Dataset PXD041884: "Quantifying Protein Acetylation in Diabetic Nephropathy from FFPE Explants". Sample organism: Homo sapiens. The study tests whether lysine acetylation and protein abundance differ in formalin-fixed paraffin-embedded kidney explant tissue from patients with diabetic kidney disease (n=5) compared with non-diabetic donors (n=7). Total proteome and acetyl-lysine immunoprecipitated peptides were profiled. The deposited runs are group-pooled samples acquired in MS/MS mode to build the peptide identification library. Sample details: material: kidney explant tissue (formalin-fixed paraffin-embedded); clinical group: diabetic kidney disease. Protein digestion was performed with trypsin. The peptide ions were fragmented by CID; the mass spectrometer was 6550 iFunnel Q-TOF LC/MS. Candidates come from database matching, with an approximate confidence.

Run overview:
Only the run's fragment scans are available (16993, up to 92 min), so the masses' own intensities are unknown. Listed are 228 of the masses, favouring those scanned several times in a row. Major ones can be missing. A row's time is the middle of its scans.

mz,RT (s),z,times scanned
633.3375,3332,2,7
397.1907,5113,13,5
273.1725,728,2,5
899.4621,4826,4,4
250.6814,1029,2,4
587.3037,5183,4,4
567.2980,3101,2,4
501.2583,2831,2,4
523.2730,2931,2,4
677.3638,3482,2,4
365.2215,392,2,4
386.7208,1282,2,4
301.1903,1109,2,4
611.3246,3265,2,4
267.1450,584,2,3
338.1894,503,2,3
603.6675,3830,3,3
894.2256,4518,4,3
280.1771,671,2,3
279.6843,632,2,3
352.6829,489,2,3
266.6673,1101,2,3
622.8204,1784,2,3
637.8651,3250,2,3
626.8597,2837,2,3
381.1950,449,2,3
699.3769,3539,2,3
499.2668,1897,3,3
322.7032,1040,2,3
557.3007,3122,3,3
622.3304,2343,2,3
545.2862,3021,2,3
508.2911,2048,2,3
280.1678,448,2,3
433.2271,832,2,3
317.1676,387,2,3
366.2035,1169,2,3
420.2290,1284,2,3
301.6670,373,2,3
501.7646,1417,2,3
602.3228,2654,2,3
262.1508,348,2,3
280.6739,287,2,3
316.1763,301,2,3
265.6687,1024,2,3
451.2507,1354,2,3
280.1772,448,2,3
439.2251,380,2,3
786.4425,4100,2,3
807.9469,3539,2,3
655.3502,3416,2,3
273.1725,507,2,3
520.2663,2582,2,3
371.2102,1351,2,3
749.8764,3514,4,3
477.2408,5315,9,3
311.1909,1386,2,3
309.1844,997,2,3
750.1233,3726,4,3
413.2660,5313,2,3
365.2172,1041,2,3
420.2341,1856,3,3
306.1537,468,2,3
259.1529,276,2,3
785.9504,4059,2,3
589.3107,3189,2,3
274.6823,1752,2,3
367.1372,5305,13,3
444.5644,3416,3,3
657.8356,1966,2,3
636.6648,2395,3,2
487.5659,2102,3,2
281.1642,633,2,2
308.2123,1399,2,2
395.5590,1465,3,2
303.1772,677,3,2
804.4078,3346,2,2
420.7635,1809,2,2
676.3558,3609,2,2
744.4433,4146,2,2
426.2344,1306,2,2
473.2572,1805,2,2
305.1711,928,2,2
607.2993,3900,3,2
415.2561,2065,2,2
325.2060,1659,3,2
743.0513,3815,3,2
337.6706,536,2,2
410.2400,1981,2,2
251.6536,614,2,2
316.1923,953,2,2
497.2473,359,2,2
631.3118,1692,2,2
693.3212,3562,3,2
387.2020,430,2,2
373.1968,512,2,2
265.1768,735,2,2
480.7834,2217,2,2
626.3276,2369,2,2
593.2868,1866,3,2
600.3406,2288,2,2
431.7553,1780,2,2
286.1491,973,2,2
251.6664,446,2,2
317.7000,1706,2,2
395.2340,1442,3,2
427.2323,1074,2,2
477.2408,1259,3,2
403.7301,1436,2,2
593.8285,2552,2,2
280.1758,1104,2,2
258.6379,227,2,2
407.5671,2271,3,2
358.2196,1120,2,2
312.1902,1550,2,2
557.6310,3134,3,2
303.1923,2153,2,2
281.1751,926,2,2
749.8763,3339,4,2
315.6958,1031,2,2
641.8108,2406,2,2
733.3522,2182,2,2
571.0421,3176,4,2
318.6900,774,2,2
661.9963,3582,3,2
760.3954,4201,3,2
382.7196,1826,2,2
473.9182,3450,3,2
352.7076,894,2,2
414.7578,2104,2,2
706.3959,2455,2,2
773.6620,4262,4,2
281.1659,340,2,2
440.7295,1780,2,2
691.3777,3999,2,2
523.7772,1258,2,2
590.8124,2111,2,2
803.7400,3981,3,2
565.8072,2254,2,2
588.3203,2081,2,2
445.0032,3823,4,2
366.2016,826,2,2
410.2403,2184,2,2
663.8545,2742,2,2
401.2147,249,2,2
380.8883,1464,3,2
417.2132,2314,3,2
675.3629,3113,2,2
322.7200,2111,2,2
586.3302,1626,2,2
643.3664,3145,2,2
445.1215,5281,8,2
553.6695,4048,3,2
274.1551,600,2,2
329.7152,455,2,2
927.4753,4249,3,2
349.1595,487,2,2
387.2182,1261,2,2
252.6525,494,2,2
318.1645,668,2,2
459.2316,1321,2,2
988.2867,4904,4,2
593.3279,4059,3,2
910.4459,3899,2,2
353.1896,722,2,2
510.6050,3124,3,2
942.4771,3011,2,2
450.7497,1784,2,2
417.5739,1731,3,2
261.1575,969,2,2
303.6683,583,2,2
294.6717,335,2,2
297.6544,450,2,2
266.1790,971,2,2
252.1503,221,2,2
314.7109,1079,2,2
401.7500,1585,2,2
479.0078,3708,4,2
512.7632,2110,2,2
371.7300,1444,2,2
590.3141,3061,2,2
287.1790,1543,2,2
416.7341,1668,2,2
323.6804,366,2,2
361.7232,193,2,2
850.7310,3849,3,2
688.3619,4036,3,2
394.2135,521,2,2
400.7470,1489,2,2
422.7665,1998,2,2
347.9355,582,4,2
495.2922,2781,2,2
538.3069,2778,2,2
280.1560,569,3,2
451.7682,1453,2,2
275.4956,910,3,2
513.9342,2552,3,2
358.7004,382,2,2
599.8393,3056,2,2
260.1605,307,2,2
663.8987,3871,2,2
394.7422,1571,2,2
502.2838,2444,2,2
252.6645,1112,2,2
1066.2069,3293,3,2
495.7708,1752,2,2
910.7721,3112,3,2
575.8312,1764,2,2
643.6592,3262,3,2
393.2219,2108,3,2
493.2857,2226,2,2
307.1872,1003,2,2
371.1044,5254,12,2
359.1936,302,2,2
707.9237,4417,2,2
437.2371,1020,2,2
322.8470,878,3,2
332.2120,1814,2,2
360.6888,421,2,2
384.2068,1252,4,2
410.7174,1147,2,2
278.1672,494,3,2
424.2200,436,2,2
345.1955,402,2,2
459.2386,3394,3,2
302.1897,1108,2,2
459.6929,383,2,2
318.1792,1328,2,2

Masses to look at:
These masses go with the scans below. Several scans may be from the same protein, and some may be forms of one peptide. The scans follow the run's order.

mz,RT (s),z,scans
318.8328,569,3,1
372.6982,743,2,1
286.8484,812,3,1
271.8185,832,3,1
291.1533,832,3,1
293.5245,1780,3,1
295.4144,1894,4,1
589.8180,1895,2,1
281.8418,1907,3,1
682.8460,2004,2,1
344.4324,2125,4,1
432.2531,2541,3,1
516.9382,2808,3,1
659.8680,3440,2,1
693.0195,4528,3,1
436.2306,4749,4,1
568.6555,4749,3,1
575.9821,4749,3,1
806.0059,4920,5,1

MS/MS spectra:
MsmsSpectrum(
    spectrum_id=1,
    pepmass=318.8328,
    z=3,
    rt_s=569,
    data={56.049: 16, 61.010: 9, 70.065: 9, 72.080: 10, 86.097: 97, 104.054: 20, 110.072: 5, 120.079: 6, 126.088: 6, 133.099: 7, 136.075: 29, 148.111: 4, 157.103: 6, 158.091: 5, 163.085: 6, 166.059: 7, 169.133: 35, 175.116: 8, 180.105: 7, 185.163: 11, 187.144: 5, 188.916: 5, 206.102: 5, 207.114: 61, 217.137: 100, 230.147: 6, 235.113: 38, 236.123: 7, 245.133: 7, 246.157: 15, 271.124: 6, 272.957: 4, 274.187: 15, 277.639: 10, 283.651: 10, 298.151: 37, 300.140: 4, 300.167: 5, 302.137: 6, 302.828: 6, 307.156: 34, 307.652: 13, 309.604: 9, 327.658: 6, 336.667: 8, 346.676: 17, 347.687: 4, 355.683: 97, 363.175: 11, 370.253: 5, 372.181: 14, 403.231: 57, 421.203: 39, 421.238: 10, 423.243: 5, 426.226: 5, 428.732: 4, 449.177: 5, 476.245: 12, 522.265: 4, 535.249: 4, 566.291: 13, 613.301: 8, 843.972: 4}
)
Suggested sequence: IMPHTEAR, 99%
From: Medium-chain acyl-CoA ligase ACSF2, mitochondrial (ACSF2, Q96CM8)
Marked peaks:
mz,ion
70.065,imm P
86.097,imm L/I
104.054,imm M
110.072,imm H
158.091,y1-NH3
175.116,y1
217.137,a2
245.133,b2
246.157,y2
298.151,y5-H2O^2
302.137,TEA internal
307.156,y5^2
346.676,y6-H2O^2
355.683,y6^2
421.203,y7^2
476.245,y4
613.301,y5

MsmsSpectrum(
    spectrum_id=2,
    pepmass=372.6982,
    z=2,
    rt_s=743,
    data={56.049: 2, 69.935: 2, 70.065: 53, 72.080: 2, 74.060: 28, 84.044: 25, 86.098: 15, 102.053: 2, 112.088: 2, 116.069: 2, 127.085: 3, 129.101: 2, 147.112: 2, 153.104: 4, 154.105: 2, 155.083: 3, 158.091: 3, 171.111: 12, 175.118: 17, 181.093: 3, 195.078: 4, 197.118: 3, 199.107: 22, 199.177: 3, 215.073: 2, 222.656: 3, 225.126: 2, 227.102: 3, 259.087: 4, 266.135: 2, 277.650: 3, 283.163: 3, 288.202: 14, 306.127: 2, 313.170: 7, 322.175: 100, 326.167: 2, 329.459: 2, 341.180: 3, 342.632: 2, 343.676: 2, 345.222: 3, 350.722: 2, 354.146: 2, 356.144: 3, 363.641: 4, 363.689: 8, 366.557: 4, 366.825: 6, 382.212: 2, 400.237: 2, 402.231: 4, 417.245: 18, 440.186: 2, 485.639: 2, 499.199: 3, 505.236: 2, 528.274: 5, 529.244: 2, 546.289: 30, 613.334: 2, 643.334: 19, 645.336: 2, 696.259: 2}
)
Suggested sequence: TPSGPSAK, 80%
From: PHD and RING finger domain-containing protein 1 (PHRF1, Q9P1Y6), if the peptide is right
Marked peaks:
mz,ion
70.065,imm P
74.060,a1
129.101,y1-H2O
147.112,y1
171.111,a2
181.093,b2-H2O
199.107,b2
313.170,y7-H2O^2
322.175,y7^2
363.689,p-H2O^2
402.231,y4
528.274,y6-H2O
546.289,y6
643.334,y7

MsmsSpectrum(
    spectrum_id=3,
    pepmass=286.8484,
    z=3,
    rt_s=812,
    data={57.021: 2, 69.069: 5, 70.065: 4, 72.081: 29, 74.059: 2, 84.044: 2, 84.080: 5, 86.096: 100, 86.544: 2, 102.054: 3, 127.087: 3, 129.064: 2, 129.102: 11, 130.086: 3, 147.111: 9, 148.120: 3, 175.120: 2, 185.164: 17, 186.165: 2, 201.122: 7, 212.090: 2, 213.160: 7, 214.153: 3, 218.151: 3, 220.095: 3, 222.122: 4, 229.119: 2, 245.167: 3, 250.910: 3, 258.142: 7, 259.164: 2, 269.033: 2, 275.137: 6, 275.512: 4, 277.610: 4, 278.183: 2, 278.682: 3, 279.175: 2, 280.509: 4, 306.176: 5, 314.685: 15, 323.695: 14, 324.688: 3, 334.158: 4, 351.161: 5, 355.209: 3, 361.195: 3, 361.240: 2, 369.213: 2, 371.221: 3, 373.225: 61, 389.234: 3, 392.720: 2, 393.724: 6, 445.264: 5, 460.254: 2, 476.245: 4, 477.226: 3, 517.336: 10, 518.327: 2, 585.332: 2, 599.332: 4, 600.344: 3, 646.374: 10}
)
Suggested sequence: IVEKLEK, 95%
From: Trifunctional enzyme subunit alpha, mitochondrial (HADHA, P40939) (or a close relative)
Marked peaks:
mz,ion
72.081,imm V
74.059,y1^2
84.044,imm E-H2O
84.080,imm K-NH3
86.096,imm L/I
102.054,imm E
129.102,y1-H2O
130.086,y1-NH3
147.111,y1
185.164,a2
201.122,VE-CO internal
213.160,b2
229.119,VE internal
258.142,y2-H2O
314.685,y5-H2O^2
323.695,y5^2
373.225,y6^2
389.234,y3
517.336,y4
646.374,y5

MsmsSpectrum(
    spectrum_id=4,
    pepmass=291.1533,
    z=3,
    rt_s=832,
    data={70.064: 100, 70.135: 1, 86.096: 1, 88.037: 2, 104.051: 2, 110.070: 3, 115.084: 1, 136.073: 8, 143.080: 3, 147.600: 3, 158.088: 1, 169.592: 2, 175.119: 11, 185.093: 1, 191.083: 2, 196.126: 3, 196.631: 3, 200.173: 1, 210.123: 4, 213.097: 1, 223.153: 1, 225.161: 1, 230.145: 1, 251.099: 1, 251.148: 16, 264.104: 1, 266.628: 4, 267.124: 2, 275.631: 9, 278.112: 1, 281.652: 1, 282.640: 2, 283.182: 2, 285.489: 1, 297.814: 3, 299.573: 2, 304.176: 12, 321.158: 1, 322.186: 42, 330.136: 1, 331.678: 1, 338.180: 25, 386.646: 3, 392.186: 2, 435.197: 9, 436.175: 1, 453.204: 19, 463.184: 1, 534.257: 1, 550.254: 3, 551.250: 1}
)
Suggested sequence: HLAPDYR, 98%
From: Glycine amidinotransferase, mitochondrial (GATM, P50440)
Marked peaks:
mz,ion
70.064,imm P
86.096,imm L/I
88.037,imm D
110.070,imm H
136.073,imm Y
158.088,y1-NH3
169.592,y2^2
175.119,y1
210.123,b4^2
223.153,a2
251.148,b2
266.628,y4-H2O^2
267.124,y4-NH3^2
275.631,y4^2
304.176,b3-H2O
321.158,y2-NH3
322.186,b3
338.180,y2
435.197,y3-H2O
436.175,y3-NH3
453.204,y3
534.257,b5
550.254,y4

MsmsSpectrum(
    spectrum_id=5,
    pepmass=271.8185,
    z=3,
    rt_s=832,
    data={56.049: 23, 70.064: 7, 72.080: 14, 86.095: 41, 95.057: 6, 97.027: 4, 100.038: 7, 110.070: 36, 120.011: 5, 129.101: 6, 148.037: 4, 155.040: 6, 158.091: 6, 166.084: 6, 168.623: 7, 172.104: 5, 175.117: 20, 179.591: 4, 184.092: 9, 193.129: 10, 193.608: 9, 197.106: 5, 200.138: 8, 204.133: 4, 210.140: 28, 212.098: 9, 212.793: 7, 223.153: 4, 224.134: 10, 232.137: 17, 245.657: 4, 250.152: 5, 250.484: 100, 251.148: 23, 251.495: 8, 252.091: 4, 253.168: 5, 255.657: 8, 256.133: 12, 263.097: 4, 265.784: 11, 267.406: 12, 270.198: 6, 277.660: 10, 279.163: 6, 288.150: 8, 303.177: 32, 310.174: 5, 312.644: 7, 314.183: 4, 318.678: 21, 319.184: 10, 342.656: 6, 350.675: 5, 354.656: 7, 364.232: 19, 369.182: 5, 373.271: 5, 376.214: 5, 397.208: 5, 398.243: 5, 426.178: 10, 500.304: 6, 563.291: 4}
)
Suggested sequence: LHIM(ox)AGR, 99%
From: Hemopexin (HPX, P02790) (or a close relative)
Marked peaks:
mz,ion
86.095,imm L/I
110.070,imm H
158.091,y1-NH3
175.117,y1
223.153,a2
232.137,y2
250.484,p-CH4SO^3
251.148,b2
256.133,b4^2
303.177,y3
318.678,y6-CH4SO^2
350.675,y6^2
364.232,b3
563.291,y5

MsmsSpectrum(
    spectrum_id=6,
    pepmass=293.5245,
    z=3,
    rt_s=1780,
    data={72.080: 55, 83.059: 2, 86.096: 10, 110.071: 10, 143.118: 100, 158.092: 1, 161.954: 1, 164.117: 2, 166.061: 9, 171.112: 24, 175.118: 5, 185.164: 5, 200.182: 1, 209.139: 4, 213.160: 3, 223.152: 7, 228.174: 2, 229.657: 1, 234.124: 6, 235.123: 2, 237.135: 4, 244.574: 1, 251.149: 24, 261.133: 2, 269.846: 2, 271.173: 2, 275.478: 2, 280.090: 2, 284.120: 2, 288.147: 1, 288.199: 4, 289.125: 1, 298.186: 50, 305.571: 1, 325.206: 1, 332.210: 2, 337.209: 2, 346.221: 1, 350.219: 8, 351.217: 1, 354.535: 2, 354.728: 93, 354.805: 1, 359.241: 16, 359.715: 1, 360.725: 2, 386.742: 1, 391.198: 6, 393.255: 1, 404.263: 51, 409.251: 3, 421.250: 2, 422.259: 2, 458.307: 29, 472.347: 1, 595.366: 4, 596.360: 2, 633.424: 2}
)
Suggested sequence: AVLHVALR, 99%
From: Glucose-6-phosphate isomerase (GPI, P06744)
Marked peaks:
mz,ion
72.080,imm V
86.096,imm L/I
110.071,imm H
143.118,a2
158.092,y1-NH3
171.112,b2
175.118,y1
185.164,VL-CO internal
209.139,HV-CO internal
213.160,VL internal
223.152,LH-CO internal
229.657,y4^2
237.135,HV internal
251.149,LH internal
269.846,y7^3
271.173,y2-NH3
288.199,y2
298.186,y5^2
350.219,VLH internal
354.728,y6^2
359.241,y3
404.263,y7^2
421.250,b4
458.307,y4
595.366,y5

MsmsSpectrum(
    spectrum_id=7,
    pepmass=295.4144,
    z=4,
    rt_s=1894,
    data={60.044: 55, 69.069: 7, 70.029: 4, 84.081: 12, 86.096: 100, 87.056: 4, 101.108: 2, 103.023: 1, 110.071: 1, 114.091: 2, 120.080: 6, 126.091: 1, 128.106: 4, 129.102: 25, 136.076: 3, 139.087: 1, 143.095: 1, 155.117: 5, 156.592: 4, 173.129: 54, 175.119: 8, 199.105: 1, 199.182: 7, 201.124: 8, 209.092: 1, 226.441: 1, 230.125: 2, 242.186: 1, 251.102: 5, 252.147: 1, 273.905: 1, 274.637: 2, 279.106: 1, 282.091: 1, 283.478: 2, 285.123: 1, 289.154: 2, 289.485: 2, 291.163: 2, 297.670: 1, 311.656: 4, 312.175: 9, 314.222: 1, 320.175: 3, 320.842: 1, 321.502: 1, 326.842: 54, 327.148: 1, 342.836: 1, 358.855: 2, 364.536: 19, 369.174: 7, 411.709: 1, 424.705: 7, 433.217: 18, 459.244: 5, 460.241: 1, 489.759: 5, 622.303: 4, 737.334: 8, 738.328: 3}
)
Suggested sequence: SIIKDYFHR, 99%
From: Glycine amidinotransferase, mitochondrial (GATM, P50440)
Marked peaks:
mz,ion
60.044,a1
84.081,imm K-NH3
86.096,imm L/I
101.108,imm K
110.071,imm H
120.080,imm F
136.076,imm Y
156.592,y2^2
173.129,a2
175.119,y1
201.124,b2
230.125,y3^2
242.186,IK internal
289.154,y6^3
311.656,y4^2
312.175,y2
326.842,y7^3
364.536,y8^3
369.174,y5^2
424.705,y6-NH3^2
433.217,y6^2
459.244,y3
489.759,y7^2
622.303,y4
737.334,y5

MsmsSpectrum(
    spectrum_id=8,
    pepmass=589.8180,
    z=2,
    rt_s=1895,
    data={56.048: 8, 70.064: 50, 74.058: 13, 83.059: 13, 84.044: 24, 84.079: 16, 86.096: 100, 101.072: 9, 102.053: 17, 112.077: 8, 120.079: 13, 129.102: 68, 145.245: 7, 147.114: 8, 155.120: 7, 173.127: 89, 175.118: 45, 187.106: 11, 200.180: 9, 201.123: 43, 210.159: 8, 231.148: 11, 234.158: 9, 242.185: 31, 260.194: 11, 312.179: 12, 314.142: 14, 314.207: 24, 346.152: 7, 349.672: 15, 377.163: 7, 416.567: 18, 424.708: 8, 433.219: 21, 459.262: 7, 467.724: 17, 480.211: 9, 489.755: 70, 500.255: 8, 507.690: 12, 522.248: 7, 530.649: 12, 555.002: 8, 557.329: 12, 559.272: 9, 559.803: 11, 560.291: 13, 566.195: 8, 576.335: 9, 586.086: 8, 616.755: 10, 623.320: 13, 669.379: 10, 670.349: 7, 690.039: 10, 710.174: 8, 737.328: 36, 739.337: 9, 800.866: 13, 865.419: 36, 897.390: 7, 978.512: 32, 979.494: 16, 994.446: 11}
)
Same neutral mass as scan 7, at another charge and at about the same time. The peaks in common include that scan's b2, y1, y2, y5, y6^2 and y7^2.
Suggested sequence: SIIKDYFHR, 99%
From: Glycine amidinotransferase, mitochondrial (GATM, P50440)
Marked peaks:
mz,ion
86.096,imm L/I
120.079,imm F
173.127,a2
175.118,y1
201.123,b2
242.185,IK internal
312.179,y2
314.207,b3
424.708,y6-NH3^2
433.219,y6^2
489.755,y7^2
557.329,b5
737.328,y5
865.419,y6
978.512,y7

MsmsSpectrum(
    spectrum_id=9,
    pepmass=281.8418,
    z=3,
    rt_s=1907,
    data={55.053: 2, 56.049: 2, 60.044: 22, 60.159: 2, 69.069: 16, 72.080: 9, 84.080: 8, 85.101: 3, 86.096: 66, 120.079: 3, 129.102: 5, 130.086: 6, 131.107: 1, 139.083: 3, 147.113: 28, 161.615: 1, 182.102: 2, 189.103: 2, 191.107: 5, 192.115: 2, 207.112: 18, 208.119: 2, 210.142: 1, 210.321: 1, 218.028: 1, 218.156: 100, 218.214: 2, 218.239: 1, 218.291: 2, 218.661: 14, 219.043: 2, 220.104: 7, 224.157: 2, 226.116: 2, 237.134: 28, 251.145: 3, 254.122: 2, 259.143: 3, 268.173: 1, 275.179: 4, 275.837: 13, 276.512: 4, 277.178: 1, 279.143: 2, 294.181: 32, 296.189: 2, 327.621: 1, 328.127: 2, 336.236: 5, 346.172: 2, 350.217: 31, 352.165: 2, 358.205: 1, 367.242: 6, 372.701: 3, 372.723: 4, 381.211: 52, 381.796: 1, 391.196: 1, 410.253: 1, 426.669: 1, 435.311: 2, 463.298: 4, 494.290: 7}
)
Suggested sequence: VHIISFK, 99%
From: Glycine amidinotransferase, mitochondrial (GATM, P50440)
Marked peaks:
mz,ion
60.044,imm S
72.080,imm V
84.080,imm K-NH3
86.096,imm L/I
120.079,imm F
129.102,y1-H2O
130.086,y1-NH3
139.083,y2-NH3^2
147.113,y1
182.102,y3-H2O^2
191.107,y3^2
237.134,b2
275.837,p-H2O^3
294.181,y2
350.217,b3
372.723,y6^2
381.211,y3
463.298,b4
494.290,y4

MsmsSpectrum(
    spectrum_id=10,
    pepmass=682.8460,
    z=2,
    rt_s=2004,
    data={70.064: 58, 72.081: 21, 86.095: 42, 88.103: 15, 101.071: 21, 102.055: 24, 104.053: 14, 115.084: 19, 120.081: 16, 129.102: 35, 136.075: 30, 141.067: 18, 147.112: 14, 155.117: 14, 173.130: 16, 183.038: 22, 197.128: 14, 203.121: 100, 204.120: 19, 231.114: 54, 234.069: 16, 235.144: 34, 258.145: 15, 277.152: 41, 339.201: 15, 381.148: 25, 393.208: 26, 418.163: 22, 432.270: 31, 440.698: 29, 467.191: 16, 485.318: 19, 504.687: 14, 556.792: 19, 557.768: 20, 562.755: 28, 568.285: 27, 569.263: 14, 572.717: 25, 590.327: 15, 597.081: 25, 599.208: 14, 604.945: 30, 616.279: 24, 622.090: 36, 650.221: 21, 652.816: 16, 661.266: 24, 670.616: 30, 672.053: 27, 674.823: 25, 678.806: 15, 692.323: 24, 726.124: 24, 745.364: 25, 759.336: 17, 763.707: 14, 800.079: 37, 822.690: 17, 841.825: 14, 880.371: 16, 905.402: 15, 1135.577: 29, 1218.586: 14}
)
Suggested sequence: none found

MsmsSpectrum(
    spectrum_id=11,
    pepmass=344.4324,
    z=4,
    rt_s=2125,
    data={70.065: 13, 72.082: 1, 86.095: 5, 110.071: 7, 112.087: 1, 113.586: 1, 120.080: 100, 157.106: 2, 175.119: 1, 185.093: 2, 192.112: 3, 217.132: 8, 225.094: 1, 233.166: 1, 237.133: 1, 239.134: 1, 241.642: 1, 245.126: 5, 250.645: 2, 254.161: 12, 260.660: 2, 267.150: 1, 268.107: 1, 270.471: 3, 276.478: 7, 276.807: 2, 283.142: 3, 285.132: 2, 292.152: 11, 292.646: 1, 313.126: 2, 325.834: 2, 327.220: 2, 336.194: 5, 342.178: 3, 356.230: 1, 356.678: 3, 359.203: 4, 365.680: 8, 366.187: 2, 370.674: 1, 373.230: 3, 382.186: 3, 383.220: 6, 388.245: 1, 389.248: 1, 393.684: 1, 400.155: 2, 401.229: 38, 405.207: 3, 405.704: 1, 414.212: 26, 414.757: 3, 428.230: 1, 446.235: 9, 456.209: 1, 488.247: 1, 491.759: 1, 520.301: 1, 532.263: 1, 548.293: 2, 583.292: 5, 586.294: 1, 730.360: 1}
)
Suggested sequence: RPFFPFHSPSR, 99%
From: Alpha-crystallin B chain (CRYAB, P02511)
Marked peaks:
mz,ion
70.065,imm P
110.071,imm H
112.087,imm R-NH3
120.080,imm F
175.119,y1
185.093,SP internal
192.112,b3-H2O^2
237.133,b2-NH3
245.126,y2-NH3
254.161,b2
276.478,y7^3
283.142,y5-H2O^2
285.132,FH internal
292.152,y5^2
342.178,y3-NH3
356.678,y6-H2O^2
359.203,y3
365.680,y6^2
373.230,a3
382.186,PFH internal
383.220,b3-H2O
401.229,b3
405.207,y7-H2O^2
405.704,y7-NH3^2
414.212,y7^2
428.230,y4-H2O
446.235,y4
520.301,a4
548.293,b4
583.292,y5
730.360,y6

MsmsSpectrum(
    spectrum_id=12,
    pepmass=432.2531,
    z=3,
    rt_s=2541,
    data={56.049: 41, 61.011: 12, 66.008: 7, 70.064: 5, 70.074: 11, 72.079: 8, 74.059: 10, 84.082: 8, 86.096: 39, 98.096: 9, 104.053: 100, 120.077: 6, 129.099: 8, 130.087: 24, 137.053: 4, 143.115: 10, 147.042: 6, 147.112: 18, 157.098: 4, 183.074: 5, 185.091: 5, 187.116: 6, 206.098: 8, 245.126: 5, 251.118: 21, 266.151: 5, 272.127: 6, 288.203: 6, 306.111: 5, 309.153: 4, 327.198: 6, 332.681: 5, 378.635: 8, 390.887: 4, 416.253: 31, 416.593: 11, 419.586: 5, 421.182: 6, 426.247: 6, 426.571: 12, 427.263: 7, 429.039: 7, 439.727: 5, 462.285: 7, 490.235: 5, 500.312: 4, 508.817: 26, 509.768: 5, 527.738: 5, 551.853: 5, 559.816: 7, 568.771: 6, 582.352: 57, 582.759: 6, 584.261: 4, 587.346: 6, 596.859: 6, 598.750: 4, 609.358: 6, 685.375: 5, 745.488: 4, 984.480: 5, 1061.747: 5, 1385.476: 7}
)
Suggested sequence: MFEK(me)LGITTIK, 75%; alternatively MFE(me)KLGITTIK, 15%
Too few site-determining ions to place the modification firmly.
From: Glycine amidinotransferase, mitochondrial (GATM, P50440)
Marked peaks, taking the likeliest candidate:
mz,ion
74.059,y1^2
84.082,imm K-NH3
86.096,imm L/I
104.053,imm M
130.087,y1-NH3
147.112,y1
251.118,a2
426.247,p-H2O^3
426.571,p-NH3^3
462.285,y4
500.312,y9-NH3^2
508.817,y9^2
509.768,b9-NH3^2
582.352,y10^2
745.488,y7

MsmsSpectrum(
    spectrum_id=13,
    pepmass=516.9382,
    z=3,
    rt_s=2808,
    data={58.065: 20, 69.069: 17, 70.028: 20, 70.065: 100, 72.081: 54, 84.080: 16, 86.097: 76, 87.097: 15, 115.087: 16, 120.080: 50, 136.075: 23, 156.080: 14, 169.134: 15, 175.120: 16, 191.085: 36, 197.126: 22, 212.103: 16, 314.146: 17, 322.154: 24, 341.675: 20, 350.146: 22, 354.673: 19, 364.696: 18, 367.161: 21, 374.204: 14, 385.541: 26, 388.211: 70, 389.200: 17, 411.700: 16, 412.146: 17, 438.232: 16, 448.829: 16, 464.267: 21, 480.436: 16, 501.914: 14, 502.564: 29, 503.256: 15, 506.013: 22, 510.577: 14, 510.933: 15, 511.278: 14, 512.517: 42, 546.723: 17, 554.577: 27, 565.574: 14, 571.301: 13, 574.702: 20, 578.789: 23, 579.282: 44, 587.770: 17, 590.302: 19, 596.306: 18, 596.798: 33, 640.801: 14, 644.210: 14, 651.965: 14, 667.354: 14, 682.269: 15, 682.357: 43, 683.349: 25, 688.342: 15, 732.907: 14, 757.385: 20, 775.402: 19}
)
Suggested sequence: WK(me)NFPSPVDAAFR, 85%
From: Hemopexin (HPX, P02790)
Marked peaks:
mz,ion
70.065,imm P
72.081,imm V
120.080,imm F
175.120,y1
388.211,y7^2
464.267,y4
510.933,p-H2O^3
578.789,b10^2
579.282,y5
590.302,b4
757.385,y7-H2O
775.402,y7

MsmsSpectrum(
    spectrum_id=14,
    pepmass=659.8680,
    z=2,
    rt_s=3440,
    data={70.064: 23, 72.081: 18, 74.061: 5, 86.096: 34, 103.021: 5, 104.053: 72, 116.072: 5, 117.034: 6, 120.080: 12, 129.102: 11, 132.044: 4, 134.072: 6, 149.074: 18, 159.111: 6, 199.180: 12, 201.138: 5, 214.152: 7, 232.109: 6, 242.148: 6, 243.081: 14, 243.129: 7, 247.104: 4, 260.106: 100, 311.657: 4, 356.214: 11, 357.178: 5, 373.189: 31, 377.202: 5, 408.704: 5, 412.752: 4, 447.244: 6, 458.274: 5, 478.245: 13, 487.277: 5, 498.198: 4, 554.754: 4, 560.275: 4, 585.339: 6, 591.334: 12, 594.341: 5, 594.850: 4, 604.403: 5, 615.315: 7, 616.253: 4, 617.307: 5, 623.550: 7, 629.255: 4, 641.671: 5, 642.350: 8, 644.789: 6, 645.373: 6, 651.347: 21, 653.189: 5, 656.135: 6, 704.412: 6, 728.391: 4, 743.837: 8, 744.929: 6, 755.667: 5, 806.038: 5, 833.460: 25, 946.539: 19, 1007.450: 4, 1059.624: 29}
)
Suggested sequence: MQLLEIITTEK, 99%
From: Trifunctional enzyme subunit alpha, mitochondrial (HADHA, P40939)
Marked peaks:
mz,ion
74.061,imm T
86.096,imm L/I
104.053,imm M
129.102,y1-H2O
214.152,QL-CO internal
232.109,a2
242.148,QL internal
243.081,b2-NH3
260.106,b2
356.214,LLE internal
373.189,b3
377.202,y3
478.245,y4
585.339,y10-H2O^2
591.334,y5
594.341,y10^2
615.315,b5
651.347,p-NH3^2
704.412,y6
728.391,b6
833.460,y7
946.539,y8
1059.624,y9

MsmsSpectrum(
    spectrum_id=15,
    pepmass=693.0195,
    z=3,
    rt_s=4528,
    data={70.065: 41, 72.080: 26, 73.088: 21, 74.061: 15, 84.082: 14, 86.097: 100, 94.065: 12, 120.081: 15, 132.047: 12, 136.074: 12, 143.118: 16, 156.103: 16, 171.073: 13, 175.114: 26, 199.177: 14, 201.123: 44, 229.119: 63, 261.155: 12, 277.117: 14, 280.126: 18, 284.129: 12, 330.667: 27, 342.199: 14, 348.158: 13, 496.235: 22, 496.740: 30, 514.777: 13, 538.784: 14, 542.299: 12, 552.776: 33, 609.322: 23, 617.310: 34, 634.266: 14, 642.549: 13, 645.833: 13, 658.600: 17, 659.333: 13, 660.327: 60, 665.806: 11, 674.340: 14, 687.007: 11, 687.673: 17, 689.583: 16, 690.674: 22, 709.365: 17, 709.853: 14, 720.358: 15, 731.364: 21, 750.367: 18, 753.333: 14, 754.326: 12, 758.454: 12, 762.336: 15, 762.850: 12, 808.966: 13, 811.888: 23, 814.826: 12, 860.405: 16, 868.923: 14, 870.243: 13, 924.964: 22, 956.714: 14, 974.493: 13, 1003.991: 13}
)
Suggested sequence: DILIVVGNEIIEAPMAWR with a calcium ion in place of two protons (+37.947 Da) (unlocalised), 40%
From: Glycine amidinotransferase, mitochondrial (GATM, P50440), if the peptide is right
Marked peaks:
mz,ion
70.065,imm P
72.080,imm V
86.097,imm L/I
201.123,a2
229.119,b2
330.667,y5^2
342.199,b3
660.327,y5
687.007,p-H2O^3
731.364,y6
811.888,y14^2
860.405,y7
924.964,y16^2

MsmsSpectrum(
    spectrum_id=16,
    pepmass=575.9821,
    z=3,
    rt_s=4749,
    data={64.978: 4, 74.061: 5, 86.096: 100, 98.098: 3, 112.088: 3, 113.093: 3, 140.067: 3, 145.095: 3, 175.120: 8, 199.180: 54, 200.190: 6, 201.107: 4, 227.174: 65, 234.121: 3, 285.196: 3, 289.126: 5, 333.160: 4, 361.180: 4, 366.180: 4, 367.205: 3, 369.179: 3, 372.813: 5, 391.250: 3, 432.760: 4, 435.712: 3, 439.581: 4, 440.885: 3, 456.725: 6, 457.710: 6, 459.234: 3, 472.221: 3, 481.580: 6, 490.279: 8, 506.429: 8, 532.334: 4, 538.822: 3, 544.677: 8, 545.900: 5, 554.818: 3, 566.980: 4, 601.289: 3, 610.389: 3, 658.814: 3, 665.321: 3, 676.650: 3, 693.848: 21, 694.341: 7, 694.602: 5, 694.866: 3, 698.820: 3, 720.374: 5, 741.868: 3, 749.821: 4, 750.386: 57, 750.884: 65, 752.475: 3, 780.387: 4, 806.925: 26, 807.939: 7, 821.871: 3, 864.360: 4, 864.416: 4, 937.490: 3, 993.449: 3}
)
Suggested sequence: no confident match

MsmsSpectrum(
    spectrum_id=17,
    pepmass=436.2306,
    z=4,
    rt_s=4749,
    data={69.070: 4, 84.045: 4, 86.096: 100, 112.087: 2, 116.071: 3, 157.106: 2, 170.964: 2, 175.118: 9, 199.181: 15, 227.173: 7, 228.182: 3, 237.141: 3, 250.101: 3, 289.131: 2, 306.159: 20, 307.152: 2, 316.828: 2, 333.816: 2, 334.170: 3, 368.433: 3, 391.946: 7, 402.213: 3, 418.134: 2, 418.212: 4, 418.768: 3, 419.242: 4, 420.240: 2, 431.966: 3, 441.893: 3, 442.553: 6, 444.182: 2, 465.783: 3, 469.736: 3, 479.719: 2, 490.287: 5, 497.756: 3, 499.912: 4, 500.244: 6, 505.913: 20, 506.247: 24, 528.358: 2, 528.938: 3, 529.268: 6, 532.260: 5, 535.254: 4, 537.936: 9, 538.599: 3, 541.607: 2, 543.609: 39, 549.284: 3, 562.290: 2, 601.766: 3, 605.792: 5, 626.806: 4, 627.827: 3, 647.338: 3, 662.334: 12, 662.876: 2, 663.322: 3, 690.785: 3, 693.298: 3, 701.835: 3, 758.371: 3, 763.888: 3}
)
Suggested sequence: ILLANFLAQTEALMR with a calcium ion in place of two protons (+37.947 Da) (unlocalised), 40%
From: Glucose-6-phosphate isomerase (GPI, P06744), if the peptide is right
Marked peaks:
mz,ion
84.045,imm Q-NH3
86.096,imm L/I
112.087,imm R-NH3
175.118,y1
199.181,a2
227.173,b2
289.131,y2-NH3
306.159,y2
402.213,y3-NH3
419.242,y3
431.966,p-NH3^4
490.287,y4
701.835,y12^2
758.371,y13^2

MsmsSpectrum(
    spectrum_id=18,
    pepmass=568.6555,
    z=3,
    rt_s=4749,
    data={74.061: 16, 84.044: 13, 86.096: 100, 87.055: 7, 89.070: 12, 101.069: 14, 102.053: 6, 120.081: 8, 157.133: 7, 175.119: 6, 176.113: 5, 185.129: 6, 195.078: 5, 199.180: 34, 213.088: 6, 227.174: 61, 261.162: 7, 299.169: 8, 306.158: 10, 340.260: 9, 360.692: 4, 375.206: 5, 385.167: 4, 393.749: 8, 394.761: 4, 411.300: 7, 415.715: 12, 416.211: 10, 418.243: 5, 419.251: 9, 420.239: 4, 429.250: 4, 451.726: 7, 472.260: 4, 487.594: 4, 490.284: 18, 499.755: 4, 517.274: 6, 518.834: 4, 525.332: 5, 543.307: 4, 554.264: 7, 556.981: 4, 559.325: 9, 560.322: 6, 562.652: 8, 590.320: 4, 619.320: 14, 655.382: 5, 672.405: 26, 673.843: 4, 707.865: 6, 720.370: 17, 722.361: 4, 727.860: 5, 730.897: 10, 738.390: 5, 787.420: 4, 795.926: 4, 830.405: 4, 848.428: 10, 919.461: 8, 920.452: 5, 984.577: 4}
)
Suggested sequence: ILLANFLAQTEALMR, 99%
From: Glucose-6-phosphate isomerase (GPI, P06744)
Marked peaks:
mz,ion
74.061,imm T
84.044,imm E-H2O
86.096,imm L/I
87.055,imm N
101.069,imm Q
120.081,imm F
157.133,LA-CO internal
175.119,y1
185.129,LA internal
199.180,a2
227.174,b2
261.162,FL internal
299.169,LAN internal
306.158,y2
340.260,b3
360.692,y6^2
411.300,b4
415.715,y7-H2O^2
416.211,y7-NH3^2
419.251,y3
451.726,y8-NH3^2
490.284,y4
525.332,b5
562.652,p-H2O^3
590.320,y10^2
619.320,y5
655.382,b6-NH3
672.405,b6
673.843,y12-H2O^2
720.370,y6
787.420,y14-NH3^2
795.926,y14^2
830.405,y7-H2O
848.428,y7
919.461,y8
984.577,b9

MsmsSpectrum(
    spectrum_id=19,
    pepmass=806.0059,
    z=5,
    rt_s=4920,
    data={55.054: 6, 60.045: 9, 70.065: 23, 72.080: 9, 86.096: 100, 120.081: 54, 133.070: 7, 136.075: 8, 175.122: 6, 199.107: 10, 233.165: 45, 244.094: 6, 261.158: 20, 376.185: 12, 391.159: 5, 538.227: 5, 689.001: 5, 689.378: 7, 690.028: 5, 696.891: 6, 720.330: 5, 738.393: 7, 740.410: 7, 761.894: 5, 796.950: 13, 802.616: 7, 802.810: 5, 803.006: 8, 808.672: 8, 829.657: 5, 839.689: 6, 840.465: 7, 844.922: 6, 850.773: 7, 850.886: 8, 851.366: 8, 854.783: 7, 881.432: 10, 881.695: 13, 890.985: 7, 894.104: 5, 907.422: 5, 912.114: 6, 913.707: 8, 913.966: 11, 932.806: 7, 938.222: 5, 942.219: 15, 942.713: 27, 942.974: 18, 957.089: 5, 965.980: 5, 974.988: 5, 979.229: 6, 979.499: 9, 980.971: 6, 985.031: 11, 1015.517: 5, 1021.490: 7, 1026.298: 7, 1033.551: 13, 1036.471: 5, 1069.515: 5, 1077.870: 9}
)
Suggested sequence: LFDQFFGEHLLESDLFPTSTSLSPFYLRPPSFLR with a sodium ion in place of a proton (+21.982 Da); the site is not settled, 40%
From: Alpha-crystallin B chain (CRYAB, P02511), if the peptide is right
Marked peaks:
mz,ion
60.045,imm S
70.065,imm P
86.096,imm L/I
120.081,imm F
136.075,imm Y
199.107,PT internal
233.165,a2
244.094,DQ internal
261.158,b2
376.185,b3
391.159,FDQ internal
538.227,FDQF internal
689.378,y18^3
696.891,y11^2
738.393,y19^3
740.410,y12^2
796.950,y13^2
802.616,p-NH3^5
802.810,p-NH3^5 M+1
803.006,p-NH3^5 M+2
840.465,y14^2
850.886,b14^2
890.985,y15^2
907.422,b15^2
980.971,b16^2
985.031,y17^2
1033.551,y18^2

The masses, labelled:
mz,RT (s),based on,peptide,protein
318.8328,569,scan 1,IMPHTEAR,ACSF2
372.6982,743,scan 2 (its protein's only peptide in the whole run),TPSGPSAK (uncertain),"PHRF1, if the peptide is right (rests on one peptide)"
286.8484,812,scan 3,IVEKLEK,HADHA (or a close relative)
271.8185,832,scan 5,LHIM(ox)AGR,HPX (or a close relative)
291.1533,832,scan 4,HLAPDYR,GATM
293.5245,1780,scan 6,AVLHVALR,GPI
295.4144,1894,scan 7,SIIKDYFHR,GATM
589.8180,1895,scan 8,SIIKDYFHR,GATM
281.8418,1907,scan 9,VHIISFK,GATM
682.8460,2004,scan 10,not assigned,-
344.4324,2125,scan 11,RPFFPFHSPSR,CRYAB
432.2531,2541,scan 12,MFEK(me)LGITTIK (site uncertain),GATM
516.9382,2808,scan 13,WK(me)NFPSPVDAAFR,HPX
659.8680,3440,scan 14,MQLLEIITTEK,HADHA
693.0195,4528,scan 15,"DILIVVGNEIIEAPMAWR and a calcium ion in place of two protons (+37.947 Da), position not fixed by the fragments (only a guess)","GATM, if the peptide is right"
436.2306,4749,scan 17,ILLANFLAQTEALMR with a calcium ion in place of two protons (+37.947 Da); the site is not settled (only a guess),"GPI, if the peptide is right"
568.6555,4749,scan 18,ILLANFLAQTEALMR,GPI
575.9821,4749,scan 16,not assigned,-
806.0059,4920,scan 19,"LFDQFFGEHLLESDLFPTSTSLSPFYLRPPSFLR, carrying a sodium ion in place of a proton (+21.982 Da) at an undetermined site (only a guess)","CRYAB, if the peptide is right"

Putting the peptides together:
- Scans 3 and 14: 2 peptides of Trifunctional enzyme subunit alpha, mitochondrial (HADHA, P40939). These scans cover residues 126-132 and 506-516 of its 763 residues. 1 of the peptides could also come from a close relative.
- Scans 4, 7, 8, 9 and 12: 4 peptides of Glycine amidinotransferase, mitochondrial (GATM, P50440). These scans cover residues 198-206, 284-297 and 382-392 of its 423 residues. Scan 15 may belong here too.
- Scans 5 and 13: 2 peptides of Hemopexin (HPX, P02790). These scans cover residues 90-102 and 372-378 of its 462 residues. 1 of the peptides could also come from a close relative.
- Scans 6 and 18: 2 peptides of Glucose-6-phosphate isomerase (GPI, P06744). These scans cover residues 97-104 and 424-438 of its 558 residues. Scan 17 may belong here too.